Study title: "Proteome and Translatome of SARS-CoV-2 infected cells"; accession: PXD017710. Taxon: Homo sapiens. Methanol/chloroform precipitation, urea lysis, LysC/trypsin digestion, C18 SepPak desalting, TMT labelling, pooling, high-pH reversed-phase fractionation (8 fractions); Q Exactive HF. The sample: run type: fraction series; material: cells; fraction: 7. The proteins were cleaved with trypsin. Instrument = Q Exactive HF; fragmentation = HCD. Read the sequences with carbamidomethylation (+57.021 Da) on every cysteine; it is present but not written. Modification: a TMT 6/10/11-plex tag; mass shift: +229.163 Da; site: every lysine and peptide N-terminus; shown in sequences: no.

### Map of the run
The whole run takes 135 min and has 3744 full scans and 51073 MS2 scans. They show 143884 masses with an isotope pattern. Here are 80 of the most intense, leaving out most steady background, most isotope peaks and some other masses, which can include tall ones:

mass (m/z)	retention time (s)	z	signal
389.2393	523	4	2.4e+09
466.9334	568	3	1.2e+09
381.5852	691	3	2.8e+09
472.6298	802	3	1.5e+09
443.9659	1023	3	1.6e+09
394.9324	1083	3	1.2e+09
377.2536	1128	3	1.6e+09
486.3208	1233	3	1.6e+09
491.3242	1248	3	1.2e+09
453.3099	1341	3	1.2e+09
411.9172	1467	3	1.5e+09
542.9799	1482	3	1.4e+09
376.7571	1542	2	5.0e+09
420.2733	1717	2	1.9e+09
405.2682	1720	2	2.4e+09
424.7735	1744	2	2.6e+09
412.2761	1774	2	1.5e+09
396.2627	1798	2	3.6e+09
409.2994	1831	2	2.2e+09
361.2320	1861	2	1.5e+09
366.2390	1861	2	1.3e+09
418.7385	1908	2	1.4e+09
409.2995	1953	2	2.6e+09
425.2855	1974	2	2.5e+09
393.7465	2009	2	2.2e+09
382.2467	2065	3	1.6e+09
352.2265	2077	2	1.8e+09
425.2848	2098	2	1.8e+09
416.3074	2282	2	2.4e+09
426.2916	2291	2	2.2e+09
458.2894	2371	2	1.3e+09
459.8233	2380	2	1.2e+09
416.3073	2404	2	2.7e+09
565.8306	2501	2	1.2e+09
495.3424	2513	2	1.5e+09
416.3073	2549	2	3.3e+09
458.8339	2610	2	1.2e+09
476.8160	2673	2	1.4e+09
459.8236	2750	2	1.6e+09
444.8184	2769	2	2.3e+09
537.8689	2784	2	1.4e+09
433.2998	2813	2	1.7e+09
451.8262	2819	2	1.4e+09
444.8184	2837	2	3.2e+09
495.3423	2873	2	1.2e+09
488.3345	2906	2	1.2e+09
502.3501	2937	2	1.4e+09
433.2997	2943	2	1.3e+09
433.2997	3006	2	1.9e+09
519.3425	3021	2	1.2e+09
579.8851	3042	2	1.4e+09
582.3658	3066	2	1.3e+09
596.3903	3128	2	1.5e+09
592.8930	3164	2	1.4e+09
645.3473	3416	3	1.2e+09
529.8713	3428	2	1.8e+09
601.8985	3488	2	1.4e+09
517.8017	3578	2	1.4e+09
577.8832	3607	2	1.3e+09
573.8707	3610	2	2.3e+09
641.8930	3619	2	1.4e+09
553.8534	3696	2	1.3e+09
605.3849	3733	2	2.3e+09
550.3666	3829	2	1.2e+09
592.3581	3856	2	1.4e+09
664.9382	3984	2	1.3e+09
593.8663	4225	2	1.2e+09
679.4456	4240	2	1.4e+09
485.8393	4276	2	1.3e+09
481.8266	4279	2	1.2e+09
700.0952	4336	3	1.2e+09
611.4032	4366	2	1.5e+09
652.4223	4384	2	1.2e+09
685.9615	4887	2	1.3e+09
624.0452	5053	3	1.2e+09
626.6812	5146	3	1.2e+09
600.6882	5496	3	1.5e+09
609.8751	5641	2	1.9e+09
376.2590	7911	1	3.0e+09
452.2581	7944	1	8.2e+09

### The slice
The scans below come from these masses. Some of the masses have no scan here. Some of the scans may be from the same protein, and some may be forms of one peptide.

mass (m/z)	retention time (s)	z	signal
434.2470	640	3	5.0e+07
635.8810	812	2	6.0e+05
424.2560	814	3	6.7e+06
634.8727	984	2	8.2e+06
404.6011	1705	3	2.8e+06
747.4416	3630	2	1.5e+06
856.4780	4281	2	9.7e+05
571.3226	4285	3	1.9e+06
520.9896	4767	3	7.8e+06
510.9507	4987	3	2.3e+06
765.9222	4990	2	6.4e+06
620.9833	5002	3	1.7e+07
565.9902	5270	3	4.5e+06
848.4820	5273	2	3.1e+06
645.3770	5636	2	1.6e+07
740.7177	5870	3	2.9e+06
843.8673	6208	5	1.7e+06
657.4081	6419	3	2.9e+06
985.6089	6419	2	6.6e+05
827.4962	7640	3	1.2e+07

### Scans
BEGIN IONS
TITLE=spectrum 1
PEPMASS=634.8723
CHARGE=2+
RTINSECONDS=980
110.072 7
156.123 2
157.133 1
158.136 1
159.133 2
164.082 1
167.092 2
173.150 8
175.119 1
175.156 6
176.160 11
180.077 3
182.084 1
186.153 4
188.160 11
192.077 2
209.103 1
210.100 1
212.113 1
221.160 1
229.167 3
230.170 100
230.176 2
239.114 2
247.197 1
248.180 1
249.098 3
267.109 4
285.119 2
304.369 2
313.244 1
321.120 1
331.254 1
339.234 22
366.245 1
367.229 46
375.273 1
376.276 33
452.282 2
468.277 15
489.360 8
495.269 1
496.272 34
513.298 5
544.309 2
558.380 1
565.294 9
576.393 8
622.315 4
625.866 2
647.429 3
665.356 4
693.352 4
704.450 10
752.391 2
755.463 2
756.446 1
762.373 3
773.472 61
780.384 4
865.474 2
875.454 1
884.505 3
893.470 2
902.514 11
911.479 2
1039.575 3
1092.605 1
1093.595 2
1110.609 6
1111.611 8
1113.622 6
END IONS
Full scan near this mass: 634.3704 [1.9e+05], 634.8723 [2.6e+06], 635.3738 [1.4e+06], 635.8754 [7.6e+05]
Likeliest peptide: unassigned

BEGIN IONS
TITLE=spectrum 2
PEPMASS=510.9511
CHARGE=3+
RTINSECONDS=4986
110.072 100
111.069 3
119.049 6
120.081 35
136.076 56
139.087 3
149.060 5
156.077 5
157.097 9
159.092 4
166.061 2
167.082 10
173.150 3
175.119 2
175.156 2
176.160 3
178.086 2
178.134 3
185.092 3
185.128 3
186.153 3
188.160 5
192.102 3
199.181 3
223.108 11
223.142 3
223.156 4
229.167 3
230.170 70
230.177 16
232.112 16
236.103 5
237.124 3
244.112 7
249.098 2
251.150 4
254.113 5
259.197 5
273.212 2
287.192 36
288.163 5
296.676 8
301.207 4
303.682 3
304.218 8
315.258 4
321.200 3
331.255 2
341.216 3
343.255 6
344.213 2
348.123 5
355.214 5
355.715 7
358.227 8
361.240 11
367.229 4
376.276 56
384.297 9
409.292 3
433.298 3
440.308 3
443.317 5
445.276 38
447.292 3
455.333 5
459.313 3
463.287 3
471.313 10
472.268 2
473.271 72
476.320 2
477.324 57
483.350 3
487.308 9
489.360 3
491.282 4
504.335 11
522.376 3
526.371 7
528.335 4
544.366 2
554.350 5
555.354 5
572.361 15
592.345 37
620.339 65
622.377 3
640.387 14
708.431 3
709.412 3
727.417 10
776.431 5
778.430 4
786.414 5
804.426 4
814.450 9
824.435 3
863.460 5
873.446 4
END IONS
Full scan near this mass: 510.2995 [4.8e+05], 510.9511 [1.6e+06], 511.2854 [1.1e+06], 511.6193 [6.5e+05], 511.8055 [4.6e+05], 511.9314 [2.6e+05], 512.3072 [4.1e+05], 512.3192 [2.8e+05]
Likeliest peptide: GWFPSSYTK (almost certain, 99%)
Fragment ions:
m/z 376.276: y1
m/z 477.324: y2
m/z 640.387: y3
m/z 727.417: y4
m/z 814.450: y5
m/z 287.192: b1
m/z 473.271: b2
m/z 620.339: b3
m/z 804.426: b5
m/z 459.313: y2-H2O
m/z 622.377: y3-H2O
m/z 709.412: y4-H2O
m/z 786.414: b5-H2O
m/z 873.446: b6-H2O
m/z 259.197: a1
m/z 445.276: a2
m/z 592.345: a3
m/z 776.431: a5
m/z 157.097: internal-PS-CO
m/z 167.082: internal-PS-H2O
m/z 185.092: internal-PS
m/z 120.081: imm. F
m/z 136.076: imm. Y
m/z 159.092: imm. W
m/z 230.170: cleaved tag

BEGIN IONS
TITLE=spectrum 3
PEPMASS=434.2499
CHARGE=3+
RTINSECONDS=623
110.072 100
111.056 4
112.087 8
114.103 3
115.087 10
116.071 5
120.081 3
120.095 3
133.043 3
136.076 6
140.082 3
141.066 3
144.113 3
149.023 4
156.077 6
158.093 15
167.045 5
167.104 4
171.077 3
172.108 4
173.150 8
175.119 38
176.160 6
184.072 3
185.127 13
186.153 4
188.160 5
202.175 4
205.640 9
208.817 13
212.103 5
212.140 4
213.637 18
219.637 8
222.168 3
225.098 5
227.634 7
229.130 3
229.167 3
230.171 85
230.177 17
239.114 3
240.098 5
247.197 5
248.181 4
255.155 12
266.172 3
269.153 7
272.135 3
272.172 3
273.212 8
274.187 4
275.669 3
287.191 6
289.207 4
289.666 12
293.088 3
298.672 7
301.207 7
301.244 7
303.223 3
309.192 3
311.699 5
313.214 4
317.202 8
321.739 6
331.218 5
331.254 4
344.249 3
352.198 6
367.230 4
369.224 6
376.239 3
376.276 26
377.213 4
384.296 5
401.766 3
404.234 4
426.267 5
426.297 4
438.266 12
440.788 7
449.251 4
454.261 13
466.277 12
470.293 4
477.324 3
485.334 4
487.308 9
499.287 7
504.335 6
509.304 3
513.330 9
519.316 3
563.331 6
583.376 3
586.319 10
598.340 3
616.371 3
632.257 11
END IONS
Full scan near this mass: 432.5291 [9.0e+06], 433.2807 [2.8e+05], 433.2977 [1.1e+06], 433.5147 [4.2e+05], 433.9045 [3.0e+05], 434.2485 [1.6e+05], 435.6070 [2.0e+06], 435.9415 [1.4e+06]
Likeliest peptide: AHASAAPPPPR (almost certain, 99%)
Fragment ions:
m/z 175.119: y1
m/z 272.172: y2
m/z 369.224: y3
m/z 466.277: y4
m/z 563.331: y5
m/z 301.207: b1
m/z 438.266: b2
m/z 219.637: b2²⁺
m/z 509.304: b3
m/z 255.155: b3²⁺
m/z 298.672: b4²⁺
m/z 158.093: y1-NH3
m/z 352.198: y3-NH3
m/z 449.251: y4-NH3
m/z 289.666: b4-H2O²⁺
m/z 273.212: a1
m/z 110.072: imm. H
m/z 112.087: imm. R-NH3
m/z 230.171: cleaved tag

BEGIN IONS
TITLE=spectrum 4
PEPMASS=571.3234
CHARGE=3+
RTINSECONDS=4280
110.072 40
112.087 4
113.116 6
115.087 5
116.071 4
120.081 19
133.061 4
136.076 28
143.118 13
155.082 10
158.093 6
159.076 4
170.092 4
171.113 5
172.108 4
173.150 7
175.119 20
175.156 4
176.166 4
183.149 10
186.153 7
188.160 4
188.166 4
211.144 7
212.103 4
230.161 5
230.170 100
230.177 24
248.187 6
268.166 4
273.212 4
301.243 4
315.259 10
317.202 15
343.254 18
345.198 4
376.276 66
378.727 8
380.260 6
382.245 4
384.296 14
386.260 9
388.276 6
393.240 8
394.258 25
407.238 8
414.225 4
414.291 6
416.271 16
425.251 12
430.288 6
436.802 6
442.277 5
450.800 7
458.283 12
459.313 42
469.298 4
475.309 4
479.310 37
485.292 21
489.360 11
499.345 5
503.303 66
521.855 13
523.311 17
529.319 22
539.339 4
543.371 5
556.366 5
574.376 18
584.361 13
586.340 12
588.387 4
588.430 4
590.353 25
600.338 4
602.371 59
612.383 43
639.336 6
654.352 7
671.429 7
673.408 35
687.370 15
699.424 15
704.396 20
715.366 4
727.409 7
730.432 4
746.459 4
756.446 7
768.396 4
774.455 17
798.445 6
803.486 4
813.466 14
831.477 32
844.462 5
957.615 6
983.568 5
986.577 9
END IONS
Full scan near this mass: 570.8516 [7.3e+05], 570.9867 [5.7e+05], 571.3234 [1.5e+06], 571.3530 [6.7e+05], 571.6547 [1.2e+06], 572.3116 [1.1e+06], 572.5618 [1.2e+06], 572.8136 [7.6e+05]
Likeliest peptide: SVSVATGLNMM[+15.9949]K (almost certain, 98%)
Fragment ions:
m/z 376.276: y1
m/z 523.311: y2
m/z 654.352: y3
m/z 768.396: y4
m/z 317.202: b1
m/z 416.271: b2
m/z 503.303: b3
m/z 602.371: b4
m/z 673.408: b5
m/z 774.455: b6
m/z 831.477: b7
m/z 459.313: y2-CH4SO
m/z 590.353: y3-CH4SO
m/z 704.396: y4-CH4SO
m/z 485.292: b3-H2O
m/z 584.361: b4-H2O
m/z 756.446: b6-H2O
m/z 813.466: b7-H2O
m/z 388.276: a2
m/z 475.309: a3
m/z 574.376: a4
m/z 746.459: a6
m/z 803.486: a7
m/z 230.170: cleaved tag

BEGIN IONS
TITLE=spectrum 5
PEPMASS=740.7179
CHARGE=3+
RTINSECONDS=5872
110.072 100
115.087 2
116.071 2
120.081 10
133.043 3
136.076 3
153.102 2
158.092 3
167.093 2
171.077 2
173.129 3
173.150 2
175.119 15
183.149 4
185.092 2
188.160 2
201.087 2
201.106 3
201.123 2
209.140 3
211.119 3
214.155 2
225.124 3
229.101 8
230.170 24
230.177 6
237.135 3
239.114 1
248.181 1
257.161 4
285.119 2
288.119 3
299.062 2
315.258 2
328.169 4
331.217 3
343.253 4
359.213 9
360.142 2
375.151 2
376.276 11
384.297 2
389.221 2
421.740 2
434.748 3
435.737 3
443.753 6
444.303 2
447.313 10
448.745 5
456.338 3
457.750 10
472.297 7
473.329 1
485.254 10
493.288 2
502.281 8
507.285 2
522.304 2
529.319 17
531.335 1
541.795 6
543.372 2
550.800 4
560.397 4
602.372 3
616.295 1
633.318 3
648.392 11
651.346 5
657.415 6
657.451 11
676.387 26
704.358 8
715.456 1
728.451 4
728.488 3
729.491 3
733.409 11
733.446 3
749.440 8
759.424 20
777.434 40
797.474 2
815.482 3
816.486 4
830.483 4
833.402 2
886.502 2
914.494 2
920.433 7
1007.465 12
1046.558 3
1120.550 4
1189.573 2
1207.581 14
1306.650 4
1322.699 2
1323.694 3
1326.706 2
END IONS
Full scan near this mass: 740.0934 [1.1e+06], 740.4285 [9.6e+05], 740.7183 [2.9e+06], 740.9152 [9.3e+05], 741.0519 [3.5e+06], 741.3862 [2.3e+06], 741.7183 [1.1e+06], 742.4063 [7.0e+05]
Likeliest peptide: ELGFTHVSLSSEAMPMVR (almost certain, 99%)
Fragment ions:
m/z 175.119: y1
m/z 502.281: y4
m/z 633.318: y5
m/z 704.358: y6
m/z 833.402: y7
m/z 920.433: y8
m/z 1007.465: y9
m/z 1120.550: y10
m/z 1207.581: y11
m/z 1306.650: y12
m/z 359.213: b1
m/z 472.297: b2
m/z 529.319: b3
m/z 676.387: b4
m/z 777.434: b5
m/z 914.494: b6
m/z 457.750: b6²⁺
m/z 507.285: b7²⁺
m/z 550.800: b8²⁺
m/z 158.092: y1-NH3
m/z 257.161: y2-NH3
m/z 485.254: y4-NH3
m/z 616.295: y5-NH3
m/z 1189.573: y11-H2O
m/z 759.424: b5-H2O
m/z 448.745: b6-H2O²⁺
m/z 541.795: b8-H2O²⁺
m/z 331.217: a1
m/z 444.303: a2
m/z 648.392: a4
m/z 749.440: a5
m/z 886.502: a6
m/z 173.129: internal-SL-CO
m/z 201.087: internal-EA
m/z 201.106: internal-MP-CO
m/z 201.123: internal-SL
m/z 209.140: internal-HV-CO
m/z 211.119: internal-TH-CO
m/z 229.101: internal-MP
m/z 237.135: internal-HV
m/z 239.114: internal-TH
m/z 288.119: internal-SEA
m/z 328.169: internal-PMV
m/z 360.142: internal-MPM
m/z 375.151: internal-SSEA
m/z 110.072: imm. H
m/z 120.081: imm. F
m/z 230.170: cleaved tag

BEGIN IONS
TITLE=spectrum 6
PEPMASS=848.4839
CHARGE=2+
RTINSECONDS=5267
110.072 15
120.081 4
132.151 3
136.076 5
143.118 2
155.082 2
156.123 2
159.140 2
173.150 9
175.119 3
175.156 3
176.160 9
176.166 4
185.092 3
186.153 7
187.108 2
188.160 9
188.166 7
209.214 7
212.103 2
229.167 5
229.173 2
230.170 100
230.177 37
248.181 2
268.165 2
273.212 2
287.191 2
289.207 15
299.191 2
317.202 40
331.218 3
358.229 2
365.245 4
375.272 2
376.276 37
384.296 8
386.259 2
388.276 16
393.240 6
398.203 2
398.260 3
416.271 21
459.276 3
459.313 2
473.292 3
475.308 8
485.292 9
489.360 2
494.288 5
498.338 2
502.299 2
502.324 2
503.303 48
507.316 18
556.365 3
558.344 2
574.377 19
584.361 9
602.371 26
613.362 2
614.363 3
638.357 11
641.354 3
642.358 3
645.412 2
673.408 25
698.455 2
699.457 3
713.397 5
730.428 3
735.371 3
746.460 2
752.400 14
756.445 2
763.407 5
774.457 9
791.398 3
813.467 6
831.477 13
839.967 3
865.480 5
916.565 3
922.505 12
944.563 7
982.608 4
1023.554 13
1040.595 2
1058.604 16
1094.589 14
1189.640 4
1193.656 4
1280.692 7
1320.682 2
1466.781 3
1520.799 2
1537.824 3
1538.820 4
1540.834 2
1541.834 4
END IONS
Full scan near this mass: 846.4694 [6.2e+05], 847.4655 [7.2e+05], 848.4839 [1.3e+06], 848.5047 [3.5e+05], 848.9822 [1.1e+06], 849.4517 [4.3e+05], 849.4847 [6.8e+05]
Against scan 4, the neutral mass is about 16.00 Da lighter. Recurring here: scan 4's b1, b2, b3, b4, b5, b6, b7 and y1. Shifted by that mass: that scan's y2 to 507.316, y3 to 638.357, y4 to 752.400.
Likeliest peptide: SVSVATGLNMMK (almost certain, 99%)
Fragment ions:
m/z 376.276: y1
m/z 507.316: y2
m/z 638.357: y3
m/z 752.400: y4
m/z 865.480: y5
m/z 922.505: y6
m/z 1023.554: y7
m/z 1094.589: y8
m/z 1193.656: y9
m/z 1280.692: y10
m/z 317.202: b1
m/z 416.271: b2
m/z 503.303: b3
m/z 602.371: b4
m/z 673.408: b5
m/z 774.457: b6
m/z 831.477: b7
m/z 944.563: b8
m/z 1058.604: b9
m/z 1189.640: b10
m/z 1320.682: b11
m/z 735.371: y4-NH3
m/z 398.260: b2-H2O
m/z 485.292: b3-H2O
m/z 584.361: b4-H2O
m/z 756.445: b6-H2O
m/z 813.467: b7-H2O
m/z 1040.595: b9-H2O
m/z 289.207: a1
m/z 388.276: a2
m/z 475.308: a3
m/z 574.377: a4
m/z 645.412: a5
m/z 746.460: a6
m/z 916.565: a8
m/z 839.967: parent-NH3²⁺
m/z 187.108: internal-VS
m/z 230.170: cleaved tag

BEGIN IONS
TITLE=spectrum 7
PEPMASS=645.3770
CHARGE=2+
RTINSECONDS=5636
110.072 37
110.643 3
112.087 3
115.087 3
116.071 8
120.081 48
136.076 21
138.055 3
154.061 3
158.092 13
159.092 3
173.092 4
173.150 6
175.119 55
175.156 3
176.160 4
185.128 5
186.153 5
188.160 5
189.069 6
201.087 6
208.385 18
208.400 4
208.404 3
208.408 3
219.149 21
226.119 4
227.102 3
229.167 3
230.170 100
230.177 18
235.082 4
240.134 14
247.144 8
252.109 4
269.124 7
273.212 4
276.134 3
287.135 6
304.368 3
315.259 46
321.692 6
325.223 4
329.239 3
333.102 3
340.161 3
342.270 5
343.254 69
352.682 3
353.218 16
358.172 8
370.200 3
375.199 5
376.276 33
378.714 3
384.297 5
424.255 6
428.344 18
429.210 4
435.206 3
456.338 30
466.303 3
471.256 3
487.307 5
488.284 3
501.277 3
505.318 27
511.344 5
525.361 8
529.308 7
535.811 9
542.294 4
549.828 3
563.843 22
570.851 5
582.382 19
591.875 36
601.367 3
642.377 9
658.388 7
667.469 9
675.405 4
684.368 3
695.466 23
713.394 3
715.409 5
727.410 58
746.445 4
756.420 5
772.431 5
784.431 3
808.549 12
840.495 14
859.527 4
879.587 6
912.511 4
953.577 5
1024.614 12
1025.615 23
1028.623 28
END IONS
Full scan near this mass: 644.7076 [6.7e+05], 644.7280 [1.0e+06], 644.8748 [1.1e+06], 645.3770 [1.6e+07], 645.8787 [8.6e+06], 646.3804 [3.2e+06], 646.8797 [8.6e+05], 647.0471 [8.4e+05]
Likeliest peptide: no reliable match

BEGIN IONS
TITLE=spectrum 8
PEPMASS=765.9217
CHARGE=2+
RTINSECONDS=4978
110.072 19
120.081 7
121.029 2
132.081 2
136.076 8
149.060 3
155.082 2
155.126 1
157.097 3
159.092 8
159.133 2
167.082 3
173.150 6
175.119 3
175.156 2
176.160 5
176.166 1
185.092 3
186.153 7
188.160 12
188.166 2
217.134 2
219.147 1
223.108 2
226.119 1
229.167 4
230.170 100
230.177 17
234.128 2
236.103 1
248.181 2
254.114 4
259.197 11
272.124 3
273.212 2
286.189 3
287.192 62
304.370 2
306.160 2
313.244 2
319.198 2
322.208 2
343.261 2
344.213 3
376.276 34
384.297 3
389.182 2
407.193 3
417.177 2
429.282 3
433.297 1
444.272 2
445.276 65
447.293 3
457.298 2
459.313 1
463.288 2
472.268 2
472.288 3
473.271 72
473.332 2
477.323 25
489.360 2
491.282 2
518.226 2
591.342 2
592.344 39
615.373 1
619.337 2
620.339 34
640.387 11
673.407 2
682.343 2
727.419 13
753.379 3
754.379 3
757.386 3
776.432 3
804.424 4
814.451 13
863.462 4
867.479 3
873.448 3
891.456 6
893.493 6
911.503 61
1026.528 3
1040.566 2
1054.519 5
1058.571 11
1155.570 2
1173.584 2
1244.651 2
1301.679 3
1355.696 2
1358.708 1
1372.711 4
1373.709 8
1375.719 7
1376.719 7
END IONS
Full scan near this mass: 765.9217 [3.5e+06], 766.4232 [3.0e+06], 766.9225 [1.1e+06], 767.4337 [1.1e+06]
The same neutral mass as scan 2, in a different charge state and at about the same time. Shared peaks include scan 2's b2, b3, b5, y1, y2, y3, y4 and y5.
Likeliest peptide: GWFPSSYTK (almost certain, 99%)
Fragment ions:
m/z 376.276: y1
m/z 477.323: y2
m/z 640.387: y3
m/z 727.419: y4
m/z 814.451: y5
m/z 911.503: y6
m/z 1058.571: y7
m/z 1244.651: y8
m/z 287.192: b1
m/z 473.271: b2
m/z 620.339: b3
m/z 804.424: b5
m/z 891.456: b6
m/z 1054.519: b7
m/z 1155.570: b8
m/z 459.313: y2-H2O
m/z 893.493: y6-H2O
m/z 1040.566: y7-H2O
m/z 873.448: b6-H2O
m/z 259.197: a1
m/z 445.276: a2
m/z 592.344: a3
m/z 776.432: a5
m/z 863.462: a6
m/z 1026.528: a7
m/z 157.097: internal-PS-CO
m/z 167.082: internal-PS-H2O
m/z 185.092: internal-PS
m/z 254.114: internal-PSS-H2O
m/z 272.124: internal-PSS
m/z 120.081: imm. F
m/z 136.076: imm. Y
m/z 159.092: imm. W
m/z 230.170: cleaved tag

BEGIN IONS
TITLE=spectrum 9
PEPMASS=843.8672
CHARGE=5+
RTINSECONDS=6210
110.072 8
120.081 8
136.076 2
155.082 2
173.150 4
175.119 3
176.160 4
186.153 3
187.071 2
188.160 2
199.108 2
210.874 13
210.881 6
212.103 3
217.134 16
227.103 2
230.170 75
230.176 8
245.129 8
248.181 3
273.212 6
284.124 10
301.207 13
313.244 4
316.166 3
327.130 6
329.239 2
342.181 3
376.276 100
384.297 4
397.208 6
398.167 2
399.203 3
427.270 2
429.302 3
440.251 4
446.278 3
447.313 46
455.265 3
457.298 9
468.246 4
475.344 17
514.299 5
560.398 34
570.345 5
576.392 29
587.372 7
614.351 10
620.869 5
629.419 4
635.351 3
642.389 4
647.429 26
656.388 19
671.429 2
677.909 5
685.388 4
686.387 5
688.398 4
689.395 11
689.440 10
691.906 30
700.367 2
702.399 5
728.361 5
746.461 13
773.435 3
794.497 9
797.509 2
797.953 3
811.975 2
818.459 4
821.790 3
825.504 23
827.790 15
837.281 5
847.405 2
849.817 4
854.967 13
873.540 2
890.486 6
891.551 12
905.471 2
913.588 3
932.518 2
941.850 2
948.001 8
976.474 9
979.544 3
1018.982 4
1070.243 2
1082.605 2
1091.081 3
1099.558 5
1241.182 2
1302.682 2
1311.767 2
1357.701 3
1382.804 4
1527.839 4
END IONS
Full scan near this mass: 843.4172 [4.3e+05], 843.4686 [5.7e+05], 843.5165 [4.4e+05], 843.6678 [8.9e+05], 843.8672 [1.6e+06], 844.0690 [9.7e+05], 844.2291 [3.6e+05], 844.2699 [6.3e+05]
Likeliest peptide: APASKPETAAPNDAN[+0.9840]GTAKPPFLSGENPFATVK as its M+2 isotope (highly likely, 90%)
Fragment ions:
m/z 376.276: y1
m/z 475.344: y2
m/z 576.392: y3
m/z 647.429: y4
m/z 794.497: y5
m/z 891.551: y6
m/z 446.278: y6²⁺
m/z 818.459: y13²⁺
m/z 301.207: b1
m/z 913.588: b5
m/z 457.298: b5²⁺
m/z 570.345: b7²⁺
m/z 620.869: b8²⁺
m/z 1311.767: b9
m/z 656.388: b9²⁺
m/z 1382.804: b10
m/z 691.906: b10²⁺
m/z 854.967: b13²⁺
m/z 890.486: b14²⁺
m/z 948.001: b15²⁺
m/z 1241.182: b19²⁺
m/z 827.790: b19³⁺
m/z 1070.243: b26³⁺
m/z 629.419: y4-H2O
m/z 873.540: y6-H2O
m/z 273.212: a1
m/z 187.071: internal-DA
m/z 199.108: internal-PE-CO
m/z 212.103: internal-PN
m/z 217.134: internal-PF-CO
m/z 227.103: internal-PE
m/z 245.129: internal-PF
m/z 316.166: internal-PFA
m/z 327.130: internal-PND
m/z 342.181: internal-PPF
m/z 398.167: internal-APND
m/z 429.302: internal-AK
m/z 455.265: internal-PPFL
m/z 587.372: internal-GTAK
m/z 120.081: imm. F
m/z 230.170: cleaved tag

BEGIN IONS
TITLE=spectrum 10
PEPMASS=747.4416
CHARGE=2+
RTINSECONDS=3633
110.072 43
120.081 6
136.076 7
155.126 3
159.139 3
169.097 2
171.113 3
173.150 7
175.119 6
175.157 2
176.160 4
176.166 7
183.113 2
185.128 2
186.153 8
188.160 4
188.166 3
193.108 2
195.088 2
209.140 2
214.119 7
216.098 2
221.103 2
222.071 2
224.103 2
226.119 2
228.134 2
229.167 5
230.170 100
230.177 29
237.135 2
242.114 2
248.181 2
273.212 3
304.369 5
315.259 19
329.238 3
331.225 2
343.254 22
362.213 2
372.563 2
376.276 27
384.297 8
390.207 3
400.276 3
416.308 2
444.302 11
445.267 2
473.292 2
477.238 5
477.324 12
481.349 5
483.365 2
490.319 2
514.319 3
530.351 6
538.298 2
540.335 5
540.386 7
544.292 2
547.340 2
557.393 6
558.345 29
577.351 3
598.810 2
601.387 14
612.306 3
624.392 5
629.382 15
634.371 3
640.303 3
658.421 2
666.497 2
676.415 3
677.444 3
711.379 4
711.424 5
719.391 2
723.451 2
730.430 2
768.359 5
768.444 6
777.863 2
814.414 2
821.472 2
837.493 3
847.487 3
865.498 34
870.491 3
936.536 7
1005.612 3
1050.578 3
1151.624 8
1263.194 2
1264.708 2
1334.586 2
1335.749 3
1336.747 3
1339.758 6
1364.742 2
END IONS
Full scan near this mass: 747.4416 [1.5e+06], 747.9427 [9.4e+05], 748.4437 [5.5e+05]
Likeliest peptide: LTNAPGSFTK (almost certain, 99%)
Fragment ions:
m/z 376.276: y1
m/z 477.324: y2
m/z 624.392: y3
m/z 711.424: y4
m/z 768.444: y5
m/z 865.498: y6
m/z 936.536: y7
m/z 1050.578: y8
m/z 1151.624: y9
m/z 343.254: b1
m/z 444.302: b2
m/z 558.345: b3
m/z 629.382: b4
m/z 870.491: b7
m/z 847.487: y6-H2O
m/z 540.335: b3-H2O
m/z 315.259: a1
m/z 416.308: a2
m/z 530.351: a3
m/z 601.387: a4
m/z 224.103: internal-PGS-H2O
m/z 226.119: internal-APG
m/z 242.114: internal-PGS
m/z 120.081: imm. F
m/z 230.170: cleaved tag

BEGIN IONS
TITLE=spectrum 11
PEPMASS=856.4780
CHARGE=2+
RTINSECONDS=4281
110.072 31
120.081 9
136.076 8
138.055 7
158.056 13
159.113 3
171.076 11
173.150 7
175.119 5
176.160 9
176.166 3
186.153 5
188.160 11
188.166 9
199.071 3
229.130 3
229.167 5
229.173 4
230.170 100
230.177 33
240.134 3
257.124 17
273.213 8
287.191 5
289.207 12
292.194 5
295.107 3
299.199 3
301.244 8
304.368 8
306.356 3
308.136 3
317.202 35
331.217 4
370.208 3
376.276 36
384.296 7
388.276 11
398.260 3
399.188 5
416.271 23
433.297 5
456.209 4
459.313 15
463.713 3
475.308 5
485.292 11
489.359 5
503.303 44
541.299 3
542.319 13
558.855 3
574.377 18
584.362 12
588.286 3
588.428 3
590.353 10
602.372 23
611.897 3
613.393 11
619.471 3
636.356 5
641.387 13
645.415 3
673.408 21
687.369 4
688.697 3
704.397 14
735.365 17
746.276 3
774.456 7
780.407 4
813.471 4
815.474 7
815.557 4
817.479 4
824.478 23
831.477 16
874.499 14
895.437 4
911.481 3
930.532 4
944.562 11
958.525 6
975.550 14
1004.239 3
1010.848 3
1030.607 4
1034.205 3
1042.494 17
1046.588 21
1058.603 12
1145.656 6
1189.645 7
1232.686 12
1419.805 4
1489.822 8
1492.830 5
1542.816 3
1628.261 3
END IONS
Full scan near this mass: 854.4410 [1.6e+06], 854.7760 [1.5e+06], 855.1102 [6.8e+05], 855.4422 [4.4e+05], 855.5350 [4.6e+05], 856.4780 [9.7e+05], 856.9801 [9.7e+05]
The same neutral mass as scan 4, in a different charge state and at about the same time. The peaks in common include that scan's b1, b2, b3, b4, b5, b6, b7 and y1.
Likeliest peptide: SVSVATGLNMM[+15.9949]K (highly likely, 95%)
Fragment ions:
m/z 376.276: y1
m/z 317.202: b1
m/z 416.271: b2
m/z 503.303: b3
m/z 602.372: b4
m/z 673.408: b5
m/z 774.456: b6
m/z 831.477: b7
m/z 944.562: b8
m/z 1058.603: b9
m/z 1189.645: b10
m/z 459.313: y2-CH4SO
m/z 590.353: y3-CH4SO
m/z 704.397: y4-CH4SO
m/z 817.479: y5-CH4SO
m/z 874.499: y6-CH4SO
m/z 975.550: y7-CH4SO
m/z 1046.588: y8-CH4SO
m/z 1145.656: y9-CH4SO
m/z 1232.686: y10-CH4SO
m/z 398.260: b2-H2O
m/z 485.292: b3-H2O
m/z 584.362: b4-H2O
m/z 813.471: b7-H2O
m/z 289.207: a1
m/z 388.276: a2
m/z 475.308: a3
m/z 574.377: a4
m/z 645.415: a5
m/z 1030.607: a9
m/z 824.478: parent-CH4SO²⁺
m/z 230.170: cleaved tag

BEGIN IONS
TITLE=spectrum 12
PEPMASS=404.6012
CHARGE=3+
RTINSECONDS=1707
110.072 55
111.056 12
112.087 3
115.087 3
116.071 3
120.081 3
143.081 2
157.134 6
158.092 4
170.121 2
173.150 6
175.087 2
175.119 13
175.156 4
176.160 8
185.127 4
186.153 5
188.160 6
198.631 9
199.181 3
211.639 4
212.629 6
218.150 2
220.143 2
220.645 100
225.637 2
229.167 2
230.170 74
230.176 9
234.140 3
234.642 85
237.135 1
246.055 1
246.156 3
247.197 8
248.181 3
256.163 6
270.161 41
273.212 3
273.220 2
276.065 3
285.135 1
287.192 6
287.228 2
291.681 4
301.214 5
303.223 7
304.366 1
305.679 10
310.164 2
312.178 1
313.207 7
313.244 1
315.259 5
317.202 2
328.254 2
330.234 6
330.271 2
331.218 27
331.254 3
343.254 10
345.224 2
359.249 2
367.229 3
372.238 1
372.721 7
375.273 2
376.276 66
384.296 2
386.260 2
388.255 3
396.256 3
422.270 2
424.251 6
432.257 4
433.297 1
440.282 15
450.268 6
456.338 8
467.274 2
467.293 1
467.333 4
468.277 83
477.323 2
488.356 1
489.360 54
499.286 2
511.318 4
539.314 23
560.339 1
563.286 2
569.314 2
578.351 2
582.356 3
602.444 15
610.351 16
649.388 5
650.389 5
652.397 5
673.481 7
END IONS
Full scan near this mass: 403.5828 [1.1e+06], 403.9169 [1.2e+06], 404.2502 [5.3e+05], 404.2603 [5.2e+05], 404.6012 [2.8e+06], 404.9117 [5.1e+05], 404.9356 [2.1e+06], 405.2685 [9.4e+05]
Likeliest peptide: THAALLK (almost certain, 99%)
Fragment ions:
m/z 376.276: y1
m/z 489.360: y2
m/z 602.444: y3
m/z 673.481: y4
m/z 331.218: b1
m/z 468.277: b2
m/z 234.642: b2²⁺
m/z 539.314: b3
m/z 270.161: b3²⁺
m/z 610.351: b4
m/z 305.679: b4²⁺
m/z 359.249: y1-NH3
m/z 450.268: b2-H2O
m/z 225.637: b2-H2O²⁺
m/z 303.223: a1
m/z 440.282: a2
m/z 511.318: a3
m/z 582.356: a4
m/z 115.087: internal-AA-CO
m/z 143.081: internal-AA
m/z 157.134: internal-AL-CO
m/z 185.127: internal-AL
m/z 110.072: imm. H
m/z 230.170: cleaved tag

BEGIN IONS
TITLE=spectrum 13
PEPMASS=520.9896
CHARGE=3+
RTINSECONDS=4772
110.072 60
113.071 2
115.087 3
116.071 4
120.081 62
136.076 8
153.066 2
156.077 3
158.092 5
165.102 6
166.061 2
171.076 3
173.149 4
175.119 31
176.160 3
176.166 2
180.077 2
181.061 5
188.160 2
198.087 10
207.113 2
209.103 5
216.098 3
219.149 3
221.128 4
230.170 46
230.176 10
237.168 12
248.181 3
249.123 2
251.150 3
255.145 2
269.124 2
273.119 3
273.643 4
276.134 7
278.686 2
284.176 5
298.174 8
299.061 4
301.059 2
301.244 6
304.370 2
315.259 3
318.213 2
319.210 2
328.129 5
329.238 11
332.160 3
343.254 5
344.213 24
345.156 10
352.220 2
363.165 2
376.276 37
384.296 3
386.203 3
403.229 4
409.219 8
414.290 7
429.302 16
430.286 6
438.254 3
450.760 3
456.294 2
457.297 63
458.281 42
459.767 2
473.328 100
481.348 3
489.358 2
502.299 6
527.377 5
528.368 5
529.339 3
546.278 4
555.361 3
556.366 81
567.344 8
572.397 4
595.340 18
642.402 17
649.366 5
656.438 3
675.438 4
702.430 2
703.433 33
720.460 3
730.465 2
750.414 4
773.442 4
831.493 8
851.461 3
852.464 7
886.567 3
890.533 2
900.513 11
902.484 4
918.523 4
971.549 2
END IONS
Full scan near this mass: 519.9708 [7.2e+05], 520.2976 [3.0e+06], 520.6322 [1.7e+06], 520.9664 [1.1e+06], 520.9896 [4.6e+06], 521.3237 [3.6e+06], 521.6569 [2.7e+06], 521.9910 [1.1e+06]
Likeliest peptide: NIVFQSAVPK (almost certain, 99%)
Fragment ions:
m/z 376.276: y1
m/z 473.328: y2
m/z 237.168: y2²⁺
m/z 572.397: y3
m/z 730.465: y5
m/z 344.213: b1
m/z 457.297: b2
m/z 556.366: b3
m/z 703.433: b4
m/z 831.493: b5
m/z 918.523: b6
m/z 900.513: b6-H2O
m/z 971.549: b7-H2O
m/z 429.302: a2
m/z 528.368: a3
m/z 675.438: a4
m/z 890.533: a6
m/z 198.087: internal-QS-H2O
m/z 216.098: internal-QS
m/z 276.134: internal-FQ
m/z 345.156: internal-FQS-H2O
m/z 363.165: internal-FQS
m/z 386.203: internal-QSAV
m/z 120.081: imm. F
m/z 230.170: cleaved tag

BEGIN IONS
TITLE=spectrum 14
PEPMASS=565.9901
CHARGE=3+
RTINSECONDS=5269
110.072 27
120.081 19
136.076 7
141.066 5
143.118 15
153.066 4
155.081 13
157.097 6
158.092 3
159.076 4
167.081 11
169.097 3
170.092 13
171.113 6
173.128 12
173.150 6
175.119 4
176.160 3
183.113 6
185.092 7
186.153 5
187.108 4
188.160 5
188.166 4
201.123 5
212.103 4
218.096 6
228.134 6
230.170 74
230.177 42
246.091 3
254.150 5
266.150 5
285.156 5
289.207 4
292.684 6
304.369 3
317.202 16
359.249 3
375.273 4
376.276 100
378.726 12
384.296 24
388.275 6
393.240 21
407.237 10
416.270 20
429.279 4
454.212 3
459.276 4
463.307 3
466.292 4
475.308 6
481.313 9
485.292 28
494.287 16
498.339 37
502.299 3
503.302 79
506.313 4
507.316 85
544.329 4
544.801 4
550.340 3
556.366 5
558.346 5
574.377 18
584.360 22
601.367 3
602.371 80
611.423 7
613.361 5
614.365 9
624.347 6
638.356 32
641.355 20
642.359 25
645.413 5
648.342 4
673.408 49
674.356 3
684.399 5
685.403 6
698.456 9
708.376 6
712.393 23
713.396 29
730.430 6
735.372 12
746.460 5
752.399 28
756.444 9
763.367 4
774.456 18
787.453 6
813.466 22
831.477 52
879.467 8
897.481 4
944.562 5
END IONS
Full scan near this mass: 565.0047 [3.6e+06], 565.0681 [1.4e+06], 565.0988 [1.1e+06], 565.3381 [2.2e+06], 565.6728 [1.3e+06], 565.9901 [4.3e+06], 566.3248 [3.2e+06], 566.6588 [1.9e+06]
The same neutral mass as scan 6, in a different charge state and at about the same time. Recurring here: scan 6's b5, b6, b7, b8, y1, y2, y3 and y4.
Likeliest peptide: SVSVATGLNMMK (almost certain, 99%)
Fragment ions:
m/z 376.276: y1
m/z 507.316: y2
m/z 638.356: y3
m/z 752.399: y4
m/z 317.202: b1
m/z 416.270: b2
m/z 503.302: b3
m/z 602.371: b4
m/z 673.408: b5
m/z 774.456: b6
m/z 831.477: b7
m/z 944.562: b8
m/z 359.249: y1-NH3
m/z 735.372: y4-NH3
m/z 485.292: b3-H2O
m/z 584.360: b4-H2O
m/z 756.444: b6-H2O
m/z 813.466: b7-H2O
m/z 289.207: a1
m/z 388.275: a2
m/z 475.308: a3
m/z 574.377: a4
m/z 645.413: a5
m/z 746.460: a6
m/z 141.066: internal-TG-H2O
m/z 143.118: internal-VA-CO
m/z 159.076: internal-TG
m/z 169.097: internal-VS-H2O
m/z 171.113: internal-VA
m/z 187.108: internal-VS
m/z 218.096: internal-NM-CO
m/z 228.134: internal-LN
m/z 246.091: internal-NM
m/z 285.156: internal-GLN
m/z 230.170: cleaved tag

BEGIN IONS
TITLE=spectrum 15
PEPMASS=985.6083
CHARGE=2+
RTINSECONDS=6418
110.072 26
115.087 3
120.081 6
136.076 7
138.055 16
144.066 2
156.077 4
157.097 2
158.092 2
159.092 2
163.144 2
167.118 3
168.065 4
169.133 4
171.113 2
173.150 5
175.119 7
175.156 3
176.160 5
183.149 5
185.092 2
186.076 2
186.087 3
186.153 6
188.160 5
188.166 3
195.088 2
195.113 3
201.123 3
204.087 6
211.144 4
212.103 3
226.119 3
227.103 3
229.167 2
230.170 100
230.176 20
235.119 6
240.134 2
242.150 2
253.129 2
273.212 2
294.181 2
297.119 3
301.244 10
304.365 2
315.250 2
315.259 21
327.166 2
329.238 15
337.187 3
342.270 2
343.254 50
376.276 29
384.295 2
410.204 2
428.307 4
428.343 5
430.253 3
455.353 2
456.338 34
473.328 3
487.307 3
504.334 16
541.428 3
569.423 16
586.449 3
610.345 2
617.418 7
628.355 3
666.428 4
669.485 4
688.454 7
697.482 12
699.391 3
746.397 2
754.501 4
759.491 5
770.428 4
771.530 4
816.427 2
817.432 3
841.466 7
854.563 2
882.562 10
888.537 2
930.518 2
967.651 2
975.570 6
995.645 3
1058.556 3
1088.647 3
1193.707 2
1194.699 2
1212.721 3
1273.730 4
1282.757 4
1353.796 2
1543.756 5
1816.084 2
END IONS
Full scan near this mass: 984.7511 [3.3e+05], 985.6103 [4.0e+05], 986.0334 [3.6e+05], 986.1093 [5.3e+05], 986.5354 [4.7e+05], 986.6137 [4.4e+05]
Likeliest peptide: LILQGQLSEAALQK (almost certain, 99%)
Fragment ions:
m/z 376.276: y1
m/z 504.334: y2
m/z 617.418: y3
m/z 688.454: y4
m/z 759.491: y5
m/z 888.537: y6
m/z 975.570: y7
m/z 1088.647: y8
m/z 1273.730: y10
m/z 343.254: b1
m/z 456.338: b2
m/z 569.423: b3
m/z 697.482: b4
m/z 754.501: b5
m/z 882.562: b6
m/z 995.645: b7
m/z 1282.757: b10
m/z 1353.796: b11
m/z 487.307: y2-NH3
m/z 1193.707: b9-H2O
m/z 1194.699: b9-NH3
m/z 315.259: a1
m/z 428.343: a2
m/z 541.428: a3
m/z 669.485: a4
m/z 854.563: a6
m/z 967.651: a7
m/z 230.170: cleaved tag

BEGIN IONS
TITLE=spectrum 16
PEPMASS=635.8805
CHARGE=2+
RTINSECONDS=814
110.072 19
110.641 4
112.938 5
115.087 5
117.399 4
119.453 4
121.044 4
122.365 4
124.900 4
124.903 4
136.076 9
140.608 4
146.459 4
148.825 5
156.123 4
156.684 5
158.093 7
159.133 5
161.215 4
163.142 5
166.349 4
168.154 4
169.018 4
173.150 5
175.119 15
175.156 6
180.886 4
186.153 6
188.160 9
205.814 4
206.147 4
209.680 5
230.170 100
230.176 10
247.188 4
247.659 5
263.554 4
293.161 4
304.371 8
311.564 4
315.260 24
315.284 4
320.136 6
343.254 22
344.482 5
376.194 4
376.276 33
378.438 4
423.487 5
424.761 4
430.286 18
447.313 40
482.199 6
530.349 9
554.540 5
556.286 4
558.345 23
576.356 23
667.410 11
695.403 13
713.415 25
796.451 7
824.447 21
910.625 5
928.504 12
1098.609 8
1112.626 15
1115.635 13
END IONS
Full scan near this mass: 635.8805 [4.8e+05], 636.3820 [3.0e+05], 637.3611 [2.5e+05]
Likeliest peptide: ISQHEAK (almost certain, 99%)
Fragment ions:
m/z 376.276: y1
m/z 447.313: y2
m/z 576.356: y3
m/z 713.415: y4
m/z 928.504: y6
m/z 343.254: b1
m/z 430.286: b2
m/z 558.345: b3
m/z 695.403: b4
m/z 824.447: b5
m/z 315.260: a1
m/z 530.349: a3
m/z 667.410: a4
m/z 796.451: a5
m/z 482.199: internal-SQHE
m/z 110.072: imm. H
m/z 230.170: cleaved tag

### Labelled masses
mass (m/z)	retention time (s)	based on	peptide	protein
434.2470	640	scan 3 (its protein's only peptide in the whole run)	AHASAAPPPPR	MLXIP (rests on one peptide)
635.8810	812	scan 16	ISQHEAK	KIF5B (or a close relative)
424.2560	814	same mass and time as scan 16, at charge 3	ISQHEAK	KIF5B (or a close relative)
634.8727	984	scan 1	no label	-
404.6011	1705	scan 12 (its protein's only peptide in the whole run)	THAALLK	CMTM7 (rests on one peptide)
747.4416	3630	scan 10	LTNAPGSFTK	BRCA1
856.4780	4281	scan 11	SVSVATGLNMM[+15.9949]K	BAIAP2L1
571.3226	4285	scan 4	SVSVATGLNMM[+15.9949]K	BAIAP2L1
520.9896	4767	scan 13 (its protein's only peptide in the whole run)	NIVFQSAVPK	GGA1 (rests on one peptide)
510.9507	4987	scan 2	GWFPSSYTK	BAIAP2L1
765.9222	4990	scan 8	GWFPSSYTK	BAIAP2L1
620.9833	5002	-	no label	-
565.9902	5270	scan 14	SVSVATGLNMMK	BAIAP2L1
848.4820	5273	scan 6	SVSVATGLNMMK	BAIAP2L1
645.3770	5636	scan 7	no label	-
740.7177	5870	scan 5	ELGFTHVSLSSEAMPMVR	OPLAH
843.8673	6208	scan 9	APASKPETAAPNDAN[+0.9840]GTAKPPFLSGENPFATVK as its M+2 isotope	BAIAP2L1
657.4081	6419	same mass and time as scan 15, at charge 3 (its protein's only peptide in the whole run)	LILQGQLSEAALQK	GDAP2 (rests on one peptide)
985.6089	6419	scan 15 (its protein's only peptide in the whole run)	LILQGQLSEAALQK	GDAP2 (rests on one peptide)
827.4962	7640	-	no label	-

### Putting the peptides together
- Scans 2, 4, 6, 8, 9, 11 and 14: 3 peptides of BAR/IMD domain-containing adapter protein 2-like 1 (BAIAP2L1, Q9UHR4). These scans cover residues 329-340, 390-398 and 464-496 of its 511 residues.